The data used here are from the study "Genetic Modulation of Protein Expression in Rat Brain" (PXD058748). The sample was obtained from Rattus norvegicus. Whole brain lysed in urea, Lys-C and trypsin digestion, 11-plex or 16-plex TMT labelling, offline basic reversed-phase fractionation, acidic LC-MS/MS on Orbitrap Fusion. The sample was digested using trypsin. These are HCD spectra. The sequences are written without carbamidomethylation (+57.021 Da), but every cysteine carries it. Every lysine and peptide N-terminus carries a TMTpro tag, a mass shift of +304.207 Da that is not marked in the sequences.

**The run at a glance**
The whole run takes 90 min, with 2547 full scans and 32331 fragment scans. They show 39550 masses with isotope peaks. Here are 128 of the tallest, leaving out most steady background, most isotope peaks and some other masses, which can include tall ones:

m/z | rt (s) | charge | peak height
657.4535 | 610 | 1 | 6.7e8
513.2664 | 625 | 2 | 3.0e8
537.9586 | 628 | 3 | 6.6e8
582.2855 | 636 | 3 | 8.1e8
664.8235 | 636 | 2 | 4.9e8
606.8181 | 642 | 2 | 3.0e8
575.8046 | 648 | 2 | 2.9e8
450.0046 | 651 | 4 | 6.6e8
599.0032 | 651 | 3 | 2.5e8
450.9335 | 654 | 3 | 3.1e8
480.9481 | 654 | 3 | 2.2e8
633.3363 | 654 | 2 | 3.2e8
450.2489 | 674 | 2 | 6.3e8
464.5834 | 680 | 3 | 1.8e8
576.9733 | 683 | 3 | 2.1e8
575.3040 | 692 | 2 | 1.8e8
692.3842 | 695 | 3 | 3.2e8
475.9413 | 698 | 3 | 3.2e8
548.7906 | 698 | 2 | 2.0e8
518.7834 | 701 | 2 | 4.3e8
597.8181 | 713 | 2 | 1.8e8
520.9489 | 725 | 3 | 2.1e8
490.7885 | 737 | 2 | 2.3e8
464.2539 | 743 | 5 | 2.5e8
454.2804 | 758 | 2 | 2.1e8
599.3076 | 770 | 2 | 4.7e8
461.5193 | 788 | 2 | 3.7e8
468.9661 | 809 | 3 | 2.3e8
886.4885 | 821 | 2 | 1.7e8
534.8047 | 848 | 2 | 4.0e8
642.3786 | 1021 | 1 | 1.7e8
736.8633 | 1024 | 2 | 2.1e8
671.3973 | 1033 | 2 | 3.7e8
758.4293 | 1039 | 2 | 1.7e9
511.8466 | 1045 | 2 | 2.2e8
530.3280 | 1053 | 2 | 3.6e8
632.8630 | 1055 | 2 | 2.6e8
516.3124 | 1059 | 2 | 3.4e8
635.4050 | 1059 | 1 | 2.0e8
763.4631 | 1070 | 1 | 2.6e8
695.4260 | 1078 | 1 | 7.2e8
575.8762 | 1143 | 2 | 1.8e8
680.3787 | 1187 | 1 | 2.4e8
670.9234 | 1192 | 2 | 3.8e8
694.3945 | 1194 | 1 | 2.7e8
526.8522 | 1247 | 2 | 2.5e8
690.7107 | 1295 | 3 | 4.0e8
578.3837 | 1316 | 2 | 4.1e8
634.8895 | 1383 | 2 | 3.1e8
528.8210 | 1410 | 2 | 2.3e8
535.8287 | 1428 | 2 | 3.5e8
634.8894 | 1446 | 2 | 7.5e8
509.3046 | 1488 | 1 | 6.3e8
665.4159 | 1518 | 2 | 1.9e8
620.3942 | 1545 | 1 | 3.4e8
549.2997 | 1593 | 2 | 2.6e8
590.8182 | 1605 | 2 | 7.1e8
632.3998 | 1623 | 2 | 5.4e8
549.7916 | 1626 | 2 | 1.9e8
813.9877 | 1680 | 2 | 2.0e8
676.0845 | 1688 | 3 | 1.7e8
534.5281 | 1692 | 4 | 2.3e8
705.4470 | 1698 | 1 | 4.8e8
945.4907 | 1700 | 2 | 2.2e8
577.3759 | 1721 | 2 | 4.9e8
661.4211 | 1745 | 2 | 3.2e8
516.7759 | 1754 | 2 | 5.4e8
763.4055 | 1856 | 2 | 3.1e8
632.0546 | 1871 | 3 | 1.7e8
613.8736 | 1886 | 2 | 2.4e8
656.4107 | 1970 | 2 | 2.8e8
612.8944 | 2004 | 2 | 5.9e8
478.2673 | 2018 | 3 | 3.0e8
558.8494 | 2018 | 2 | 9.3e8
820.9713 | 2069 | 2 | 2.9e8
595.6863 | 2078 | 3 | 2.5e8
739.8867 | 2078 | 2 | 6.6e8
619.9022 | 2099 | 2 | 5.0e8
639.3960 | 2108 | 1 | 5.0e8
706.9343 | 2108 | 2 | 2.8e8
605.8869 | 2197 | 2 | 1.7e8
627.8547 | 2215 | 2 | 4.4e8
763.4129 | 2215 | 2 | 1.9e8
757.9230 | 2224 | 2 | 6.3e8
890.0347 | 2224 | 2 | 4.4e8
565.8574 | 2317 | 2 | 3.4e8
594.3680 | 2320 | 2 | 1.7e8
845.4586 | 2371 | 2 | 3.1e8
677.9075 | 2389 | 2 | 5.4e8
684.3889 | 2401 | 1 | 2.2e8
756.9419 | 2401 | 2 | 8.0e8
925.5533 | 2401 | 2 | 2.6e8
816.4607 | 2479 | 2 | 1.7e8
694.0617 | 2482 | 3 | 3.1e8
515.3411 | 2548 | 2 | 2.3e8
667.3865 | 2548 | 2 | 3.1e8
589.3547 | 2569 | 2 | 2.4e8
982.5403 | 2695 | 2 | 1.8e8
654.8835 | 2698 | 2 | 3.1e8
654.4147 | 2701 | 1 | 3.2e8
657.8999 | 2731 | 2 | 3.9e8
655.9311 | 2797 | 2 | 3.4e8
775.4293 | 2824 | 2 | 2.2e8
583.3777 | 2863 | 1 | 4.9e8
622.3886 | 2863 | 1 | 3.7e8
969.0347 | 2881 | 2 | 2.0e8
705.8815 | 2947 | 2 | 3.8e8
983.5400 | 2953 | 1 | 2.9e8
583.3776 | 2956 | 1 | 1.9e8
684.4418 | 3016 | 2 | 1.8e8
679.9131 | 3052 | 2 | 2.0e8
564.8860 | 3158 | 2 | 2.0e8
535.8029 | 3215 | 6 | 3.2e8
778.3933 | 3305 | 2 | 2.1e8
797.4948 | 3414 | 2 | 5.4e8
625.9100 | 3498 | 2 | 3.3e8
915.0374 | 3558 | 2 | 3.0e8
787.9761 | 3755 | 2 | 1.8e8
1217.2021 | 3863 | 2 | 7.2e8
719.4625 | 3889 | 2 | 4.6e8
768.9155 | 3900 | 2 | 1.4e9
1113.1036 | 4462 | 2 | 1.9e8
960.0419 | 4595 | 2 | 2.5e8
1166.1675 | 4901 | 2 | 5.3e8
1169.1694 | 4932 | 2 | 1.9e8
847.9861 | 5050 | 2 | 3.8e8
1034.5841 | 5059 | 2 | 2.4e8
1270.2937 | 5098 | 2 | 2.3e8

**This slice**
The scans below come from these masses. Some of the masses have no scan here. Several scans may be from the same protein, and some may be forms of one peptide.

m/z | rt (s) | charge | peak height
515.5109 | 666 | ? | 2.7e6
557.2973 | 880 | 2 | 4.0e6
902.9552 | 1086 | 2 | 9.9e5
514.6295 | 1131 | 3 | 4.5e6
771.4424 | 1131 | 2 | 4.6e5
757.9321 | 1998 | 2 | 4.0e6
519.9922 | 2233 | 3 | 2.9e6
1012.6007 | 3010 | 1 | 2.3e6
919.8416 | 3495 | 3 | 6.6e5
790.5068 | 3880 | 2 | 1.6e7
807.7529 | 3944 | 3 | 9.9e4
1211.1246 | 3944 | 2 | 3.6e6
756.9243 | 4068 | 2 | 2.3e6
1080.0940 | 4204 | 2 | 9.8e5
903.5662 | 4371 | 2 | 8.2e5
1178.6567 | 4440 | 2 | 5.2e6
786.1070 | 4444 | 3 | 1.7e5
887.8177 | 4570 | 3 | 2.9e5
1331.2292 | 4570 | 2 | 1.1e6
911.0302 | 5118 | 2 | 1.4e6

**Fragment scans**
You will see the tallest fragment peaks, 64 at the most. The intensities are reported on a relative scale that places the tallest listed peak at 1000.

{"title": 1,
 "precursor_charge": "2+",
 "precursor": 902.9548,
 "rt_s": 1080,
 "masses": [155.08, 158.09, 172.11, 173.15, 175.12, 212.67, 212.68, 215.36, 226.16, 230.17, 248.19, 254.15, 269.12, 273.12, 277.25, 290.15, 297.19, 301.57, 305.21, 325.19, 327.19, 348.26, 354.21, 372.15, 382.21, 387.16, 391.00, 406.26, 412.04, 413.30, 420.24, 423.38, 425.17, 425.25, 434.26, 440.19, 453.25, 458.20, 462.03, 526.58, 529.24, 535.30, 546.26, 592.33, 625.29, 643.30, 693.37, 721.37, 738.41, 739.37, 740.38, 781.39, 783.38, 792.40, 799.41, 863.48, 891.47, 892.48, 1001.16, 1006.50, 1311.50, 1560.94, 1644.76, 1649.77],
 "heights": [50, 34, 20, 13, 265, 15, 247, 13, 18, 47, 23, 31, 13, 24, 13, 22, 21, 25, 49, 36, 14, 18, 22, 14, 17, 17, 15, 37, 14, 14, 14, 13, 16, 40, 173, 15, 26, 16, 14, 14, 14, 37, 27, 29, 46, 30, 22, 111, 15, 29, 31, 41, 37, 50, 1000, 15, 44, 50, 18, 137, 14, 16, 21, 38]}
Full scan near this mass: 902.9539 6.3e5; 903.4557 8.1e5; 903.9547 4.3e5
First choice: ETGEAVDPGVAGAGDR
Certainty: 0.99
Source protein: Glutamate-rich 5 (Erich5, F1M6T7)
Peak assignments: 155.08: internal PG, 158.09: y1-NH3, 175.12: y1, 254.15: internal PGV, 273.12: y2-NH3, 290.15: y2, 305.21: intact tag, 325.19: internal PGVA, 382.21: internal PGVAG, 406.26: a1, 434.26: b1, 453.25: internal PGVAGA, 458.20: y5-NH3, 529.24: y6-NH3, 535.30: b2, 546.26: y6, 592.33: b3, 693.37: a4, 721.37: b4, 781.39: y9-H2O, 792.40: b5, 799.41: y9, 863.48: a6, 891.47: b6, 1006.50: b7

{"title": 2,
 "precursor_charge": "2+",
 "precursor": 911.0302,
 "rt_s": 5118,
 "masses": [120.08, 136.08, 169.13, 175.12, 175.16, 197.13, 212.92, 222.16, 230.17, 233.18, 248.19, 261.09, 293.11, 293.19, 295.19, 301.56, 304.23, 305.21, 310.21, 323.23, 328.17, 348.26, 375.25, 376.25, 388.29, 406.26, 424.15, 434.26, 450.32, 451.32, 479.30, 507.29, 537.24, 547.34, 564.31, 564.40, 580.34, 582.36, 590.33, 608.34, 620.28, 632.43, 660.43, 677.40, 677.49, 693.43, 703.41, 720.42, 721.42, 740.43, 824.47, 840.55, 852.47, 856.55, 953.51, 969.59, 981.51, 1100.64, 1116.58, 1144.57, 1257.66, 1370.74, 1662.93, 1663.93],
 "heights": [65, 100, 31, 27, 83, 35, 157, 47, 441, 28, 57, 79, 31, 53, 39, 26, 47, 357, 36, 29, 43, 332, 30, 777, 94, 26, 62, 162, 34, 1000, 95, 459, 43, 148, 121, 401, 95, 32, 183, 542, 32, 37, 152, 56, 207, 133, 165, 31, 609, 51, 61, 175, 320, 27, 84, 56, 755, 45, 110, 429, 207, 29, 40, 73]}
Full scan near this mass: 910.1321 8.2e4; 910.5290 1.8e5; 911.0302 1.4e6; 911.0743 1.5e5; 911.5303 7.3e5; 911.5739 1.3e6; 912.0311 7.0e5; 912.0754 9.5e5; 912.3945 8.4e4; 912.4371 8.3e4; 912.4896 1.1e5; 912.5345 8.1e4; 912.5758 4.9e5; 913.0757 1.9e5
First choice: AMTLMEYLIK
Certainty: 0.99
Source protein: Epsin-1 (Epn1, O88339)
Peak assignments: 136.08: immonium Y, 261.09: internal ME, 293.11: internal EY, 305.21: intact tag, 348.26: a1, 376.25: b1, 424.15: internal MEY, 451.32: y1, 479.30: a2, 507.29: b2, 537.24: internal LMEY, 564.40: y2, 580.34: a3, 590.33: b3-H2O, 608.34: b3, 677.49: y3, 693.43: a4, 703.41: b4-H2O, 721.42: b4, 824.47: a5, 840.55: y4, 852.47: b5, 953.51: a6, 969.59: y5, 981.51: b6, 1100.64: y6, 1116.58: a7, 1144.57: b7, 1257.66: b8, 1370.74: b9

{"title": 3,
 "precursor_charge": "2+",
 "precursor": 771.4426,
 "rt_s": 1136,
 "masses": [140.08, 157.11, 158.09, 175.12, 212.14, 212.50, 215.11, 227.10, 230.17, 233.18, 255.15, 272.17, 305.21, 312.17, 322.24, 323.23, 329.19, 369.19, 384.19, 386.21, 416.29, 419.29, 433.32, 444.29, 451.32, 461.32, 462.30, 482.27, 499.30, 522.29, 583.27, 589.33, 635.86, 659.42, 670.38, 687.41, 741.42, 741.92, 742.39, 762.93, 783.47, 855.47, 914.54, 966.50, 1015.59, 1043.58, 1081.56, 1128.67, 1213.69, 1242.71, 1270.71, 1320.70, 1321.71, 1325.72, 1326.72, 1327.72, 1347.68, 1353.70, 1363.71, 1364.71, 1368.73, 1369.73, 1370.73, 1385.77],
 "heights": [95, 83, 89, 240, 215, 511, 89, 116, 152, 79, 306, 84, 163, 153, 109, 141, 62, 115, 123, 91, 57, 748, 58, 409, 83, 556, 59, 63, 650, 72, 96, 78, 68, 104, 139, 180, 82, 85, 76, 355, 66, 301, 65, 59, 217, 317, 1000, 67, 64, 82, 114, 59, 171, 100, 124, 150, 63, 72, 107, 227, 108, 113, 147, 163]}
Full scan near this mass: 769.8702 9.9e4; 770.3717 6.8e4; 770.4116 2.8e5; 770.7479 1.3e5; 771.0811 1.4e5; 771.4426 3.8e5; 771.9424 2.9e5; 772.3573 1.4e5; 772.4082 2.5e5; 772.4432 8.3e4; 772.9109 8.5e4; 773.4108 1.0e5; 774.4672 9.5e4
First choice: RPEIGGELGGPR
Certainty: 0.99
Source protein: Sodium/calcium exchanger 1 (Slc8a1, Q01728)
Peak assignments: 157.11: y1-H2O, 158.09: y1-NH3, 175.12: y1, 227.10: internal PE, 255.15: y2-NH3, 272.17: y2, 305.21: intact tag, 312.17: y3-NH3, 329.19: y3, 369.19: y4-NH3, 386.21: y4, 433.32: a1, 461.32: b1, 482.27: y5-NH3, 499.30: y5, 522.29: b7++, 583.27: internal PEIGGE, 635.86: b10++, 659.42: a3, 670.38: b3-NH3, 687.41: b3, 742.39: y8, 762.93: precursor-NH3++, 783.47: b4-NH3, 855.47: y9, 914.54: b6, 966.50: y10-H2O, 1015.59: a7, 1043.58: b7, 1081.56: y11, 1213.69: b9, 1242.71: a10, 1270.71: b10

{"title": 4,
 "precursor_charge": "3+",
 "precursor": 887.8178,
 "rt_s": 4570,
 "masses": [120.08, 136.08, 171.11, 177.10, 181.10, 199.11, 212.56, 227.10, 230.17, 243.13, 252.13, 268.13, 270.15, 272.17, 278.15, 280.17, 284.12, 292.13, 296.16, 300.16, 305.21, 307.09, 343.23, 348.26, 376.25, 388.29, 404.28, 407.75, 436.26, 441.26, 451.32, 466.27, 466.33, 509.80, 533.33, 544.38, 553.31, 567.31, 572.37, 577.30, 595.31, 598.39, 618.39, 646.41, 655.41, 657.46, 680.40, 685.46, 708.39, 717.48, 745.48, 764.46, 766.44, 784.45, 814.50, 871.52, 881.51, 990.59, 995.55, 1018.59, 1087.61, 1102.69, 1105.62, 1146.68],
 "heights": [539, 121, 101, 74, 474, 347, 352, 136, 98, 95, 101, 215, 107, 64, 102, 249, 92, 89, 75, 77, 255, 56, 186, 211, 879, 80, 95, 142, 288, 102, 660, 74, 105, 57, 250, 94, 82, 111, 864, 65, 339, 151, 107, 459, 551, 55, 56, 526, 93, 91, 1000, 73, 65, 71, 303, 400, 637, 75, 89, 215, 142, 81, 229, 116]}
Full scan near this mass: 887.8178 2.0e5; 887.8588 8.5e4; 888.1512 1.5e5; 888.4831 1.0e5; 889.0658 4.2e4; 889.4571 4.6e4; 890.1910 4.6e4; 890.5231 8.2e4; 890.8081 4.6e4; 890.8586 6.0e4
First choice: APVIEGFSPTVYTNPEGFK
Certainty: 0.99
Source protein: HIG1 domain family, member 2A (Higd2a, F7FGX2)
Peak assignments: 120.08: immonium F, 136.08: immonium Y, 171.11: internal PT-CO, 181.10: internal PT-H2O, 199.11: internal PT, 227.10: internal PE, 243.13: internal IE, 284.12: internal PEG, 292.13: internal GFS, 300.16: internal IEG, 305.21: intact tag, 348.26: a1, 376.25: b1, 441.26: y5++, 451.32: y1, 544.38: a3, 572.37: b3, 598.39: y2, 655.41: y3, 657.46: a4, 685.46: b4, 766.44: y4-H2O, 784.45: y4, 814.50: b5, 871.52: b6, 881.51: y5, 990.59: a7, 995.55: y6, 1018.59: b7, 1087.61: b8-H2O, 1105.62: b8

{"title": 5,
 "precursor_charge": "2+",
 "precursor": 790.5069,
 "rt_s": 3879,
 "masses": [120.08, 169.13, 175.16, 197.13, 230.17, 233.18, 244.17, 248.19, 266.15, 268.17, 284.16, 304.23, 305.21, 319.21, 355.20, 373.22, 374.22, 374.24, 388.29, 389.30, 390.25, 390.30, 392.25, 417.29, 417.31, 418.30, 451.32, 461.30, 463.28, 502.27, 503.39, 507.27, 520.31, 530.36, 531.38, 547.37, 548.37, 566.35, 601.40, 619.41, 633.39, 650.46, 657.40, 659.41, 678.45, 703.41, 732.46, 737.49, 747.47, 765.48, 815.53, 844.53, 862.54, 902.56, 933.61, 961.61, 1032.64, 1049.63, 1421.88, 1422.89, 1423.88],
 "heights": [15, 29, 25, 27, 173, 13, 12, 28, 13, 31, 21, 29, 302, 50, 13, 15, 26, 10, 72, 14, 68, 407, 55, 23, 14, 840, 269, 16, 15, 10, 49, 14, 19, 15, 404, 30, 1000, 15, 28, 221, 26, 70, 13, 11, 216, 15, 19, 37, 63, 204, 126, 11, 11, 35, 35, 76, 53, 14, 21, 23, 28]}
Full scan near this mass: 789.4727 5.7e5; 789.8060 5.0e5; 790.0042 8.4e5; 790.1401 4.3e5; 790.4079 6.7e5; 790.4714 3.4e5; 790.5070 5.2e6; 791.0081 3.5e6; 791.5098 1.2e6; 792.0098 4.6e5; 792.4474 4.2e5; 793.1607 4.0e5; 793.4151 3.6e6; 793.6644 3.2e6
First choice: IIFSPVAPK
Certainty: 0.99
Source protein: UDP-N-acetylglucosamine--peptide N-acetylglucosaminyltransferase 110 kDa subunit (Ogt, P56558)
Peak assignments: 120.08: immonium F, 169.13: internal PV-CO, 197.13: internal PV, 266.15: internal SPV-H2O, 268.17: internal PVA, 284.16: internal SPV, 305.21: intact tag, 355.20: internal SPVA, 390.30: a1, 418.30: b1, 451.32: y1, 503.39: a2, 530.36: y2-H2O, 531.38: b2, 548.37: y2, 601.40: y3-H2O, 619.41: y3, 650.46: a3, 678.45: b3, 737.49: a4, 747.47: b4-H2O, 765.48: b4, 815.53: y5, 844.53: b5-H2O, 862.54: b5, 902.56: y6, 933.61: a6, 961.61: b6, 1032.64: b7, 1049.63: y7

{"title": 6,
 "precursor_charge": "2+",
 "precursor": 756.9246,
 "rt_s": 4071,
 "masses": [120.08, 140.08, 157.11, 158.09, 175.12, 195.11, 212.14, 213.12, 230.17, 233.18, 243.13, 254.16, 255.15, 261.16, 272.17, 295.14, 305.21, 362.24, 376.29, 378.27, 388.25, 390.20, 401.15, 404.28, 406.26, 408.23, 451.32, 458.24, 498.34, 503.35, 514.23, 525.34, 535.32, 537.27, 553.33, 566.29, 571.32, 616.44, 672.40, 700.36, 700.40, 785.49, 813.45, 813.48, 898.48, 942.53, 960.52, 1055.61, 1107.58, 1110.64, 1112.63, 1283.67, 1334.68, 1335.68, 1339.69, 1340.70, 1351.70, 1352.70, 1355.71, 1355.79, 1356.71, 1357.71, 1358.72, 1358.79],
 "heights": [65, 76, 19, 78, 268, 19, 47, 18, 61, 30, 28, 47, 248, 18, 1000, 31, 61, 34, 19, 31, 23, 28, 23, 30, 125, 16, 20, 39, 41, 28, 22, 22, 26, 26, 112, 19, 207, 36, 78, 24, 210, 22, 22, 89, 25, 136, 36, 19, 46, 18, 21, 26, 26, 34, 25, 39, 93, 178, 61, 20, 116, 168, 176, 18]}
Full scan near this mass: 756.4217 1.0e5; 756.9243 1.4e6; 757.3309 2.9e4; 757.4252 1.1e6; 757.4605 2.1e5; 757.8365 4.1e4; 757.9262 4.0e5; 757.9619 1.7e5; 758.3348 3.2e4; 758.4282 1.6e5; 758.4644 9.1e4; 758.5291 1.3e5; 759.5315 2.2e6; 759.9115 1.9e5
First choice: TFFIEIGEPR
Certainty: 0.99
Source protein: Sodium/calcium exchanger 1 (Slc8a1, Q01728)
Peak assignments: 120.08: immonium F, 157.11: y1-H2O, 158.09: y1-NH3, 175.12: y1, 243.13: internal IE, 254.16: y2-H2O, 255.15: y2-NH3, 261.16: internal FI, 272.17: y2, 295.14: internal FF, 305.21: intact tag, 378.27: a1, 390.20: internal FIE, 406.26: b1, 408.23: internal FFI, 458.24: y4, 525.34: a2, 535.32: b2-H2O, 537.27: internal FFIE, 553.33: b2, 571.32: y5, 672.40: a3, 700.36: y6, 700.40: b3, 785.49: a4, 813.45: y7, 813.48: b4, 942.53: b5, 960.52: y8, 1055.61: b6, 1107.58: y9, 1112.63: b7

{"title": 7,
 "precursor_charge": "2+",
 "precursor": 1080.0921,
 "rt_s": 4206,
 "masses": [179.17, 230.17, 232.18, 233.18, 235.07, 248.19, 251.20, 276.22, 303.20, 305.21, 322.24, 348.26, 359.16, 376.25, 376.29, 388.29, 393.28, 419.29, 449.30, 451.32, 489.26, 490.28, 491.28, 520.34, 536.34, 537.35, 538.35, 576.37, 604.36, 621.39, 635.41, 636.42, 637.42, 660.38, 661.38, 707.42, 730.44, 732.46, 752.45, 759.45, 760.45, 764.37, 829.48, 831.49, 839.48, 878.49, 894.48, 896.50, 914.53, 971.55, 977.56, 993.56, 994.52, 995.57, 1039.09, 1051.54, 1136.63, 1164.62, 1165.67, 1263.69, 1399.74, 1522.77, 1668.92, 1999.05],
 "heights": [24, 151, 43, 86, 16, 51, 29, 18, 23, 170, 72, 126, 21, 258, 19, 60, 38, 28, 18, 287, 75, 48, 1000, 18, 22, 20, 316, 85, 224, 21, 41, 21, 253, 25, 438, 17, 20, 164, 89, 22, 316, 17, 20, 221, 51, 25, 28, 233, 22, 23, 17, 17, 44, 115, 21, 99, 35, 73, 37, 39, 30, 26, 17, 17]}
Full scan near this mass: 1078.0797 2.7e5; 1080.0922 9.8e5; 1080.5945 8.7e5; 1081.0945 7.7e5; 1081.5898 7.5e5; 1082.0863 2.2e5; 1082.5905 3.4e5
First choice: ADIGIAM[Oxidation]GITGSDVSK
Certainty: 0.90
Source protein: Sodium/potassium-transporting ATPase subunit alpha-4 (Atp1a4, Q64541)
Peak assignments: 305.21: intact tag, 348.26: a1, 359.16: internal GSDV, 376.25: b1, 451.32: y1, 491.28: b2, 520.34: y2-H2O, 538.35: y2, 576.37: a3, 604.36: b3, 637.42: y3, 661.38: b4, 752.45: y4, 839.48: y5, 878.49: y6-H2O, 896.50: y6, 1263.69: b10, 1522.77: b13, 1668.92: y14

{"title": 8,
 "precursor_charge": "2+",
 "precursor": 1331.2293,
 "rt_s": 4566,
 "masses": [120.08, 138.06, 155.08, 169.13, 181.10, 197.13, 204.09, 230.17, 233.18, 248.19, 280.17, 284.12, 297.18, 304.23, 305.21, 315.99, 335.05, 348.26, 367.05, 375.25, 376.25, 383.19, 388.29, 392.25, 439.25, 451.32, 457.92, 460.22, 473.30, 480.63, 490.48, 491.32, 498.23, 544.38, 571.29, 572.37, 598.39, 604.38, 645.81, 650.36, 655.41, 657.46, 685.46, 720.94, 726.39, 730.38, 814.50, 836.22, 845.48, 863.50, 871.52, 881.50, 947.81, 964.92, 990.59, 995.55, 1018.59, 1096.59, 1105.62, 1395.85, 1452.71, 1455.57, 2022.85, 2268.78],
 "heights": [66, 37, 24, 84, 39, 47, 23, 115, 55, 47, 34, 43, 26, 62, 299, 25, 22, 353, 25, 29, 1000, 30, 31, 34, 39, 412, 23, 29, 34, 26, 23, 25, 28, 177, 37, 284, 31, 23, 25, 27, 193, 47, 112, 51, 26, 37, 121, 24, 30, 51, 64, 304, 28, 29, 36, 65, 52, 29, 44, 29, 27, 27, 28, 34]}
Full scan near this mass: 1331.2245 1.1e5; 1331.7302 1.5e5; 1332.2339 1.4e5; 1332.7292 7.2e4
Same neutral mass as scan 4, at another charge and at about the same time. Shared peaks include scan 4's b6, b7, b8, y1, y2, y3, y5 and y6.
First choice: APVIEGFSPTVYTNPEGFK
Certainty: 0.99
Source protein: HIG1 domain family, member 2A (Higd2a, F7FGX2)
Peak assignments: 120.08: immonium F, 169.13: internal PV-CO, 197.13: internal PV, 284.12: internal PEG, 305.21: intact tag, 348.26: a1, 376.25: b1, 439.25: internal PVIE, 451.32: y1, 473.30: b2, 544.38: a3, 572.37: b3, 598.39: y2, 655.41: y3, 657.46: a4, 685.46: b4, 814.50: b5, 863.50: y5-H2O, 871.52: b6, 881.50: y5, 990.59: a7, 995.55: y6, 1018.59: b7, 1096.59: y7, 1105.62: b8

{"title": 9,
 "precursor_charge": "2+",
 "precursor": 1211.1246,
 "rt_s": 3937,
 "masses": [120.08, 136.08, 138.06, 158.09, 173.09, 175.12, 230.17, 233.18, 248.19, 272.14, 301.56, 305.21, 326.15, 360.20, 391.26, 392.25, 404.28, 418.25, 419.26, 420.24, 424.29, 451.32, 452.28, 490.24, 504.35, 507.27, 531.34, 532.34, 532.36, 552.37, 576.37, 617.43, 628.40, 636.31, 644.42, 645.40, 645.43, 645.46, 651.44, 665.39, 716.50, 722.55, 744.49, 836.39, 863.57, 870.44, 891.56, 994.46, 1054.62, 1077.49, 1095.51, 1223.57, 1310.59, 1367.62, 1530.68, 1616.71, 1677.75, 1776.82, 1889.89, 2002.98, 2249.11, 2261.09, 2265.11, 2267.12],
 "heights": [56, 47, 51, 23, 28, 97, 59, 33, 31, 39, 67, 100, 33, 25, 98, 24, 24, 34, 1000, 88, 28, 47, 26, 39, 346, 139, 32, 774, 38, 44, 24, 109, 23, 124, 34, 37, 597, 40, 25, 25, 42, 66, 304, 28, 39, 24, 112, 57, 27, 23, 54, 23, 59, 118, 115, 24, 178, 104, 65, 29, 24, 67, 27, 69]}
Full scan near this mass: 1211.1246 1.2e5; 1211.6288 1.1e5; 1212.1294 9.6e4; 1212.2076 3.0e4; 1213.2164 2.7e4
First choice: NIIVFYGSQTGTAEEFANR
Certainty: 0.99
Source protein: NADPH--cytochrome P450 reductase (Por, P00388)
Peak assignments: 120.08: immonium F, 136.08: immonium Y, 158.09: y1-NH3, 173.09: internal TA, 175.12: y1, 272.14: y2-NH3, 305.21: intact tag, 360.20: y3, 391.26: a1, 419.26: b1, 490.24: y4-NH3, 504.35: a2, 507.27: y4, 532.34: b2, 617.43: a3, 628.40: b3-NH3, 636.31: y5, 645.43: b3, 716.50: a4, 744.49: b4, 836.39: y7, 863.57: a5, 891.56: b5, 994.46: y9, 1054.62: b6, 1077.49: y10-H2O, 1095.51: y10, 1223.57: y11, 1310.59: y12, 1367.62: y13, 1530.68: y14, 1677.75: y15, 1776.82: y16, 1889.89: y17, 2002.98: y18

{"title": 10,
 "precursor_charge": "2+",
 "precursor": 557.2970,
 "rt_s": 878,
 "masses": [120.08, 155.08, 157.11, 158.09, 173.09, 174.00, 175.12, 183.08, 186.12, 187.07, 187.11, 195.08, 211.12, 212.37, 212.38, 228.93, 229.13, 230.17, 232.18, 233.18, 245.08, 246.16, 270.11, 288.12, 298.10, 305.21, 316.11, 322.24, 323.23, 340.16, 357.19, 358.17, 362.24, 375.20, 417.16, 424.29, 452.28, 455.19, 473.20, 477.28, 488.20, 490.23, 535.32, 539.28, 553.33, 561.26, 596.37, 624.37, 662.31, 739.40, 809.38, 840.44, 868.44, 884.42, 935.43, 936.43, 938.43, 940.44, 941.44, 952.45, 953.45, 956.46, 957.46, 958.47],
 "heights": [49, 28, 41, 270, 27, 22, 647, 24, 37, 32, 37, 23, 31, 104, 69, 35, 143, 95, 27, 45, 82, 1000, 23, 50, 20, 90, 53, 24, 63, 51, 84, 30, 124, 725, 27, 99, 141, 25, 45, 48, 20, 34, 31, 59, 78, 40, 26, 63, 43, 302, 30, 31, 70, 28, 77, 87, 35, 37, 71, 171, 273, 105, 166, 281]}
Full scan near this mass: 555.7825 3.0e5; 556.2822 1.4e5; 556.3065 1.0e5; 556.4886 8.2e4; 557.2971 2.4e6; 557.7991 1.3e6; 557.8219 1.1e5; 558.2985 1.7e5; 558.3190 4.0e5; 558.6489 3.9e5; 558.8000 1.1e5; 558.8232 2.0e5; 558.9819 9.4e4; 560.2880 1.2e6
First choice: FTADEAR
Certainty: 0.99
Source protein: Pre-mRNA-processing-splicing factor 8 (Prpf8, G3V6H2)
Peak assignments: 120.08: immonium F, 155.08: internal TA-H2O, 157.11: y1-H2O, 158.09: y1-NH3, 173.09: internal TA, 175.12: y1, 187.07: internal AD, 229.13: y2-NH3, 245.08: internal DE, 246.16: y2, 270.11: internal TAD-H2O, 288.12: internal TAD, 298.10: internal ADE-H2O, 305.21: intact tag, 316.11: internal ADE, 357.19: y3-H2O, 358.17: y3-NH3, 375.20: y3, 417.16: internal TADE, 424.29: a1, 452.28: b1, 473.20: y4-NH3, 490.23: y4, 535.32: b2-H2O, 553.33: b2, 561.26: y5, 596.37: a3, 624.37: b3, 662.31: y6, 739.40: b4, 840.44: a5, 868.44: b5

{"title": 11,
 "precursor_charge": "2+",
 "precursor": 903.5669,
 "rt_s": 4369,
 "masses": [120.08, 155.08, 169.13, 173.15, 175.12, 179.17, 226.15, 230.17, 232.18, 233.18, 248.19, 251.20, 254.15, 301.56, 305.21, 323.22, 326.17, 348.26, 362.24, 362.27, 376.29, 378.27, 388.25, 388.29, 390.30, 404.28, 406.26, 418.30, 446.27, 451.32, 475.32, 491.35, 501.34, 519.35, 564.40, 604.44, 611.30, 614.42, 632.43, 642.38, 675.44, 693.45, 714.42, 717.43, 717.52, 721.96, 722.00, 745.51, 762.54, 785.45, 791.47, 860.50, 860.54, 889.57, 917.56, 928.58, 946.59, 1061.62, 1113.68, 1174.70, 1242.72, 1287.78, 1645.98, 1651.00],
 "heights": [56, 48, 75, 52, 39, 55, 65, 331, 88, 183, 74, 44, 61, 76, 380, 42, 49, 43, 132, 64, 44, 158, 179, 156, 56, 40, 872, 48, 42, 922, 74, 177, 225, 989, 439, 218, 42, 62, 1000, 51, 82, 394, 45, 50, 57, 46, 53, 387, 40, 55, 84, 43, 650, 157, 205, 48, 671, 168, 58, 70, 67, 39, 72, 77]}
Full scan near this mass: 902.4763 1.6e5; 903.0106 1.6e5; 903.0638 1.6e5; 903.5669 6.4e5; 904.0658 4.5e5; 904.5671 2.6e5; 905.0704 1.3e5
First choice: TLLIDGPVELK
Certainty: 0.99
Source protein: Rho GTPase-activating protein 20 (Arhgap20, Q6REY9)
Peak assignments: 155.08: internal GP, 254.15: internal GPV, 305.21: intact tag, 326.17: internal PVE, 378.27: a1, 406.26: b1, 451.32: y1, 491.35: a2, 501.34: b2-H2O, 519.35: b2, 564.40: y2, 604.44: a3, 614.42: b3-H2O, 632.43: b3, 675.44: y3-H2O, 693.45: y3, 717.52: a4, 745.51: b4, 860.54: b5, 889.57: y5, 917.56: b6, 928.58: y6-H2O, 946.59: y6, 1061.62: y7, 1113.68: b8, 1174.70: y8, 1242.72: b9, 1287.78: y9

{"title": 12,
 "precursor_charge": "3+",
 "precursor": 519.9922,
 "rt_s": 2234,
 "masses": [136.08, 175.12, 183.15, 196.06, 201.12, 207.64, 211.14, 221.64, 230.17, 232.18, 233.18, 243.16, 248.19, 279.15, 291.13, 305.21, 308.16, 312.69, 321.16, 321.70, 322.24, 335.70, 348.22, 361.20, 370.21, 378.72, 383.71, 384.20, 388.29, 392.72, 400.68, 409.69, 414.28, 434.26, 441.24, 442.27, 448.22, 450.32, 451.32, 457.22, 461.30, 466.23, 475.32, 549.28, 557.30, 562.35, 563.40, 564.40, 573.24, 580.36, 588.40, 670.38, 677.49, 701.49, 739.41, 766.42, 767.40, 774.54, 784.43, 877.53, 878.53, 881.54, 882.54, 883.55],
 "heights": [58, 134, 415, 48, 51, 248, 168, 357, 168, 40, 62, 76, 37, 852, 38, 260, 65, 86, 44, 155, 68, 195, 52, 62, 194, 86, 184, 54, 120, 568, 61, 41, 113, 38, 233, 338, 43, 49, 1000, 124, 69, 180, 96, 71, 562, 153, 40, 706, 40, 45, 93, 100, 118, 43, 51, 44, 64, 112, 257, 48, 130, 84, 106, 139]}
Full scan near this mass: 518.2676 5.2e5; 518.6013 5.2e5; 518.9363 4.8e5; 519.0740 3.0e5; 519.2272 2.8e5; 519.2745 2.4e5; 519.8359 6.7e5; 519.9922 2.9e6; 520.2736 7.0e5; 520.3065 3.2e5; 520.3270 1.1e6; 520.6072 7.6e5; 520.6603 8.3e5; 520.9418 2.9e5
First choice: HDLNPLIK
Certainty: 0.99
Source protein: Cation-independent mannose-6-phosphate receptor (Igf2r, G3V824)
Peak assignments: 183.15: internal PL-CO, 211.14: internal PL, 221.64: b1++, 279.15: b2++, 305.21: intact tag, 335.70: b3++, 383.71: b4-H2O++, 384.20: b4-NH3++, 392.72: b4++, 414.28: a1, 441.24: b5++, 442.27: b1, 451.32: y1, 557.30: b2, 564.40: y2, 670.38: b3, 677.49: y3, 766.42: b4-H2O, 767.40: b4-NH3, 774.54: y4, 784.43: b4

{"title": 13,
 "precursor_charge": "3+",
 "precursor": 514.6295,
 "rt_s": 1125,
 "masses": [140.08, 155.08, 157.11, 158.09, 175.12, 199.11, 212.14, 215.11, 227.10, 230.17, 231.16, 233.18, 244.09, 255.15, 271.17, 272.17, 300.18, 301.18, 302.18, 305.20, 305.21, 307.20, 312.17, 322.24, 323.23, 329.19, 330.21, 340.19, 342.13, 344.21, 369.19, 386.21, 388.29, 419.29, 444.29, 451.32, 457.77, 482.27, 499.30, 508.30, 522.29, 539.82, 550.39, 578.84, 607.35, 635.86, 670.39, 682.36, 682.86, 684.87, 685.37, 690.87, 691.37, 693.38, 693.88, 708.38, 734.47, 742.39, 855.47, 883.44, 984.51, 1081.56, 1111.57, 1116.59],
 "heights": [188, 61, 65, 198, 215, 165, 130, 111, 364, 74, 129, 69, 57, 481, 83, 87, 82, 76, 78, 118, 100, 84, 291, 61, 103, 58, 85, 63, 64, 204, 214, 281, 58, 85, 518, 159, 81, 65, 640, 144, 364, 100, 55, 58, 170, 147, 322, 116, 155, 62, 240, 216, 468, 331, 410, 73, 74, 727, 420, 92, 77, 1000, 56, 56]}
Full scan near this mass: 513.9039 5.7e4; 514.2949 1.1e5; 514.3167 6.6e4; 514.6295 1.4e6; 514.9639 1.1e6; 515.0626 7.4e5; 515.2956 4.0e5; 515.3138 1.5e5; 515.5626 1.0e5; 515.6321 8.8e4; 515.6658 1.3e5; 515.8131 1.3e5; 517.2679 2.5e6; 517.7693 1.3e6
The same neutral mass as scan 3, in a different charge state and at about the same time. The peaks in common include scan 3's y1, y2, y3, y4, y5, y8, y9 and y11.
First choice: RPEIGGELGGPR
Certainty: 0.99
Source protein: Sodium/calcium exchanger 1 (Slc8a1, Q01728)
Peak assignments: 155.08: internal GP, 157.11: y1-H2O, 158.09: y1-NH3, 175.12: y1, 199.11: internal PE-CO, 227.10: internal PE, 231.16: b1++, 244.09: internal GGE, 255.15: y2-NH3, 271.17: b2-NH3++, 272.17: y2, 305.21: intact tag, 312.17: y3-NH3, 329.19: y3, 340.19: internal PEI, 344.21: b3++, 369.19: y4-NH3, 386.21: y4, 457.77: b6++, 482.27: y5-NH3, 499.30: y5, 522.29: b7++, 578.84: b8++, 607.35: b9++, 635.86: b10++, 670.39: b3-NH3, 685.37: y7, 742.39: y8, 855.47: y9, 984.51: y10, 1081.56: y11

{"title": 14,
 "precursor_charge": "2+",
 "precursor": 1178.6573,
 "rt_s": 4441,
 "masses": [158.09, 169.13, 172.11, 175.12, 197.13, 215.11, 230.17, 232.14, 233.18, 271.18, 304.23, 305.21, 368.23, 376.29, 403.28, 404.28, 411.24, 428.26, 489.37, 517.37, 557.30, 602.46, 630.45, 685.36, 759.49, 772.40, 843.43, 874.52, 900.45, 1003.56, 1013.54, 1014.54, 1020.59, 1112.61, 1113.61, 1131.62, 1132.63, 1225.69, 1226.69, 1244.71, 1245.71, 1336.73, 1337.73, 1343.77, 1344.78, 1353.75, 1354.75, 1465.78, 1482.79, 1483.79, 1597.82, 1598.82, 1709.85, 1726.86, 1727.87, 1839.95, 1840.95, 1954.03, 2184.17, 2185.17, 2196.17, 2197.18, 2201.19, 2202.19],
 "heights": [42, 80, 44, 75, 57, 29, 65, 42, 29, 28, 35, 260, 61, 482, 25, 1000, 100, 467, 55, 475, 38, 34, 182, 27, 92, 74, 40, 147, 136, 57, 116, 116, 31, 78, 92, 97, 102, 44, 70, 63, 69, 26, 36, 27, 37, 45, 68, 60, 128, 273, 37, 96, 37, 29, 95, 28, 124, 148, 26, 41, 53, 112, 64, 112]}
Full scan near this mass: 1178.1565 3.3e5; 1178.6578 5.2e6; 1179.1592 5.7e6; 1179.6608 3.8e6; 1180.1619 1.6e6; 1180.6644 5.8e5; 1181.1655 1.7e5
First choice: VIIEDEQLVLGASQEPVGR
Certainty: 0.99
Source protein: Twinfilin actin-binding protein 2 (Twf2, A0A8I6A2H9)
Peak assignments: 158.09: y1-NH3, 169.13: internal PV-CO, 175.12: y1, 197.13: internal PV, 215.11: y2-NH3, 232.14: y2, 305.21: intact tag, 376.29: a1, 404.28: b1, 411.24: y4-NH3, 428.26: y4, 489.37: a2, 517.37: b2, 557.30: y5, 602.46: a3, 630.45: b3, 685.36: y6, 759.49: b4, 772.40: y7, 843.43: y8, 874.52: b5, 900.45: y9, 1003.56: b6, 1013.54: y10, 1014.54: y10 isotope, 1112.61: y11, 1113.61: b7-H2O, 1131.62: b7, 1132.63: b7 isotope, 1225.69: y12, 1226.69: b8-H2O, 1244.71: b8, 1245.71: b8 isotope, 1336.73: y13-NH3, 1337.73: y13-NH3 isotope, 1343.77: b9, 1344.78: b9 isotope, 1353.75: y13, 1354.75: y13 isotope, 1482.79: y14, 1597.82: y15, 1726.86: y16, 1839.95: y17

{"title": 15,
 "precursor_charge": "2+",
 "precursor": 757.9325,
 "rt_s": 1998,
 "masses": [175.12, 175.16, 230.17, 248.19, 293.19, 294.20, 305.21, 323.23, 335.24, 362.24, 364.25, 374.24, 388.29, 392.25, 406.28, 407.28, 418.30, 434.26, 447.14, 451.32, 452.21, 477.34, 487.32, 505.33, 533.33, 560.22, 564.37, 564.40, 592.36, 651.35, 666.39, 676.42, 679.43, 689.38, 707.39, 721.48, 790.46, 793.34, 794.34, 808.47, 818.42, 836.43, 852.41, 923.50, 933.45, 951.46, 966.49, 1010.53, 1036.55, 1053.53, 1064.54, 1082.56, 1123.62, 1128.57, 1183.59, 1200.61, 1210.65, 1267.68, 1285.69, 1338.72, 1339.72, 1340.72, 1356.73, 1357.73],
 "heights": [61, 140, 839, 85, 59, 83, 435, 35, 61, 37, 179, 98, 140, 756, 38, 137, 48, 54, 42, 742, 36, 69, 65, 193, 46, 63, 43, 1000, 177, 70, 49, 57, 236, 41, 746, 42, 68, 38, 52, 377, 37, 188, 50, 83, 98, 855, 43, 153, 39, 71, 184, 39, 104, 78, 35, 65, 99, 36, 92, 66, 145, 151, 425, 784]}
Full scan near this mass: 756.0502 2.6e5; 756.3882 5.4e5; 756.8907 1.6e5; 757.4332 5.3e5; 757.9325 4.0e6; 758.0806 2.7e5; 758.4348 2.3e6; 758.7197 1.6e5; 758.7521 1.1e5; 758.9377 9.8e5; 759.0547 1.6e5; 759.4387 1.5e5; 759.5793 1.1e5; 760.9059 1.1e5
First choice: SLSDEDLK
Certainty: 0.99
Source protein: Pleckstrin and Sec7 domain containing 3 (Psd3, A0A8I5Y8H6)
Peak assignments: 305.21: intact tag, 364.25: a1, 392.25: b1, 447.14: internal SDED, 451.32: y1, 477.34: a2, 487.32: b2-H2O, 505.33: b2, 564.37: a3, 564.40: y2, 592.36: b3, 679.43: y3, 689.38: b4-H2O, 707.39: b4, 790.46: y4-H2O, 808.47: y4, 818.42: b5-H2O, 836.43: b5, 923.50: y5, 933.45: b6-H2O, 951.46: b6, 1010.53: y6, 1036.55: a7, 1064.54: b7, 1123.62: y7

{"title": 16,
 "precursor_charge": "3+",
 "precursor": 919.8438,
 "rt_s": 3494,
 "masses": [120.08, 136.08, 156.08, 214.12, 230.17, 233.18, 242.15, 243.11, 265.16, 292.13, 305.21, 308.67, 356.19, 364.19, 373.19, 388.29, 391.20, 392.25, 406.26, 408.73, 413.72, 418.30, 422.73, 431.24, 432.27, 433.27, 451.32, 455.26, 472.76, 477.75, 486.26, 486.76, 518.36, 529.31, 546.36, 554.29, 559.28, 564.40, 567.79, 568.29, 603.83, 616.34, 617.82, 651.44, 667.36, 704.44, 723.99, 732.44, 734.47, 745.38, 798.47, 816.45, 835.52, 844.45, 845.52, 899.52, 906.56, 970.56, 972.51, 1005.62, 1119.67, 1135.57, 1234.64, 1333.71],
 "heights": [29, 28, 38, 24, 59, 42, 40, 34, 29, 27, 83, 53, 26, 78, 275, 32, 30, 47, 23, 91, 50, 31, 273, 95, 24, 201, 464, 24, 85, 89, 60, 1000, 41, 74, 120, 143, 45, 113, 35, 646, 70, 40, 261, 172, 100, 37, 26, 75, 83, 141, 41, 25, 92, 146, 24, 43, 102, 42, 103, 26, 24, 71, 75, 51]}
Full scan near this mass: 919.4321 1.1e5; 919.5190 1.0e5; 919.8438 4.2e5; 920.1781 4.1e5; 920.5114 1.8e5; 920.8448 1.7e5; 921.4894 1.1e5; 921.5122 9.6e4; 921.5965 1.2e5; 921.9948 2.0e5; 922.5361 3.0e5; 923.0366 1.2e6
First choice: SHSEVQYVVLQNVATM[Oxidation]SIK
Certainty: 0.99
Source protein: a variant or close relative of AP-3 complex subunit beta (Ap3b1, A0ABK0LIE5)
Peak assignments: 136.08: immonium Y, 214.12: internal NV, 242.15: internal LQ, 243.11: internal QN, 265.16: b2++, 292.13: internal QY, 305.21: intact tag, 308.67: b3++, 356.19: internal LQN, 364.19: b4-H2O++, 373.19: b4++, 391.20: internal VQY, 392.25: b1, 413.72: b5-H2O++, 422.73: b5++, 451.32: y1, 455.26: internal VLQN, 477.75: b6-H2O++, 486.76: b6++, 529.31: b2, 559.28: b7-H2O++, 564.40: y2, 568.29: b7++, 616.34: b3, 617.82: b8++, 651.44: y3, 667.36: b9++, 734.47: y4-CH4SO, 745.38: b4, 798.47: y4, 816.45: a5, 835.52: y5-CH4SO, 844.45: b5, 899.52: y5, 906.56: y6-CH4SO, 970.56: y6, 972.51: b6, 1005.62: y7-CH4SO, 1119.67: y8-CH4SO, 1135.57: b7, 1234.64: b8, 1333.71: b9

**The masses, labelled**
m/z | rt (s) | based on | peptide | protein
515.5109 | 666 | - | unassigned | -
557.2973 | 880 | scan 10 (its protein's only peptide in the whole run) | FTADEAR | Prpf8 (rests on one peptide)
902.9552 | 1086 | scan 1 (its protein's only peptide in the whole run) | ETGEAVDPGVAGAGDR | Erich5 (rests on one peptide)
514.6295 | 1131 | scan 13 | RPEIGGELGGPR | Slc8a1
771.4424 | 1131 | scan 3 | RPEIGGELGGPR | Slc8a1
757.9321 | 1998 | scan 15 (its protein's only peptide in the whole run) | SLSDEDLK | Psd3 (rests on one peptide)
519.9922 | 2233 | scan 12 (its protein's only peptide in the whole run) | HDLNPLIK | Igf2r (rests on one peptide)
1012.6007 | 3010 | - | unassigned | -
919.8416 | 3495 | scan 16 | SHSEVQYVVLQNVATM[Oxidation]SIK | a variant or close relative of Ap3b1
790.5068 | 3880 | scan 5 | IIFSPVAPK | Ogt
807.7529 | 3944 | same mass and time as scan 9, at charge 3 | NIIVFYGSQTGTAEEFANR | Por
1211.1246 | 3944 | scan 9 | NIIVFYGSQTGTAEEFANR | Por
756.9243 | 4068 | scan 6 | TFFIEIGEPR | Slc8a1
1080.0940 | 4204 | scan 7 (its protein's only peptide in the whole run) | ADIGIAM[Oxidation]GITGSDVSK | Atp1a4 (rests on one peptide)
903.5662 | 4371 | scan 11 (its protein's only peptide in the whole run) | TLLIDGPVELK | Arhgap20 (rests on one peptide)
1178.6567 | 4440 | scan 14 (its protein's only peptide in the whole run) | VIIEDEQLVLGASQEPVGR | Twf2 (rests on one peptide)
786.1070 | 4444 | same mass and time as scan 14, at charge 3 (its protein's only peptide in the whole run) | VIIEDEQLVLGASQEPVGR | Twf2 (rests on one peptide)
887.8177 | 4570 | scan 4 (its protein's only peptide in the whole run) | APVIEGFSPTVYTNPEGFK | Higd2a (rests on one peptide)
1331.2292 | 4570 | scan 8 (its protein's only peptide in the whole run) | APVIEGFSPTVYTNPEGFK | Higd2a (rests on one peptide)
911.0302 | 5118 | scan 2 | AMTLMEYLIK | Epn1

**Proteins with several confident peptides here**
- Scans 3, 6 and 13: 2 peptides of Sodium/calcium exchanger 1 (Slc8a1, Q01728). These scans cover residues 618-627 and 928-939 of its 971 residues.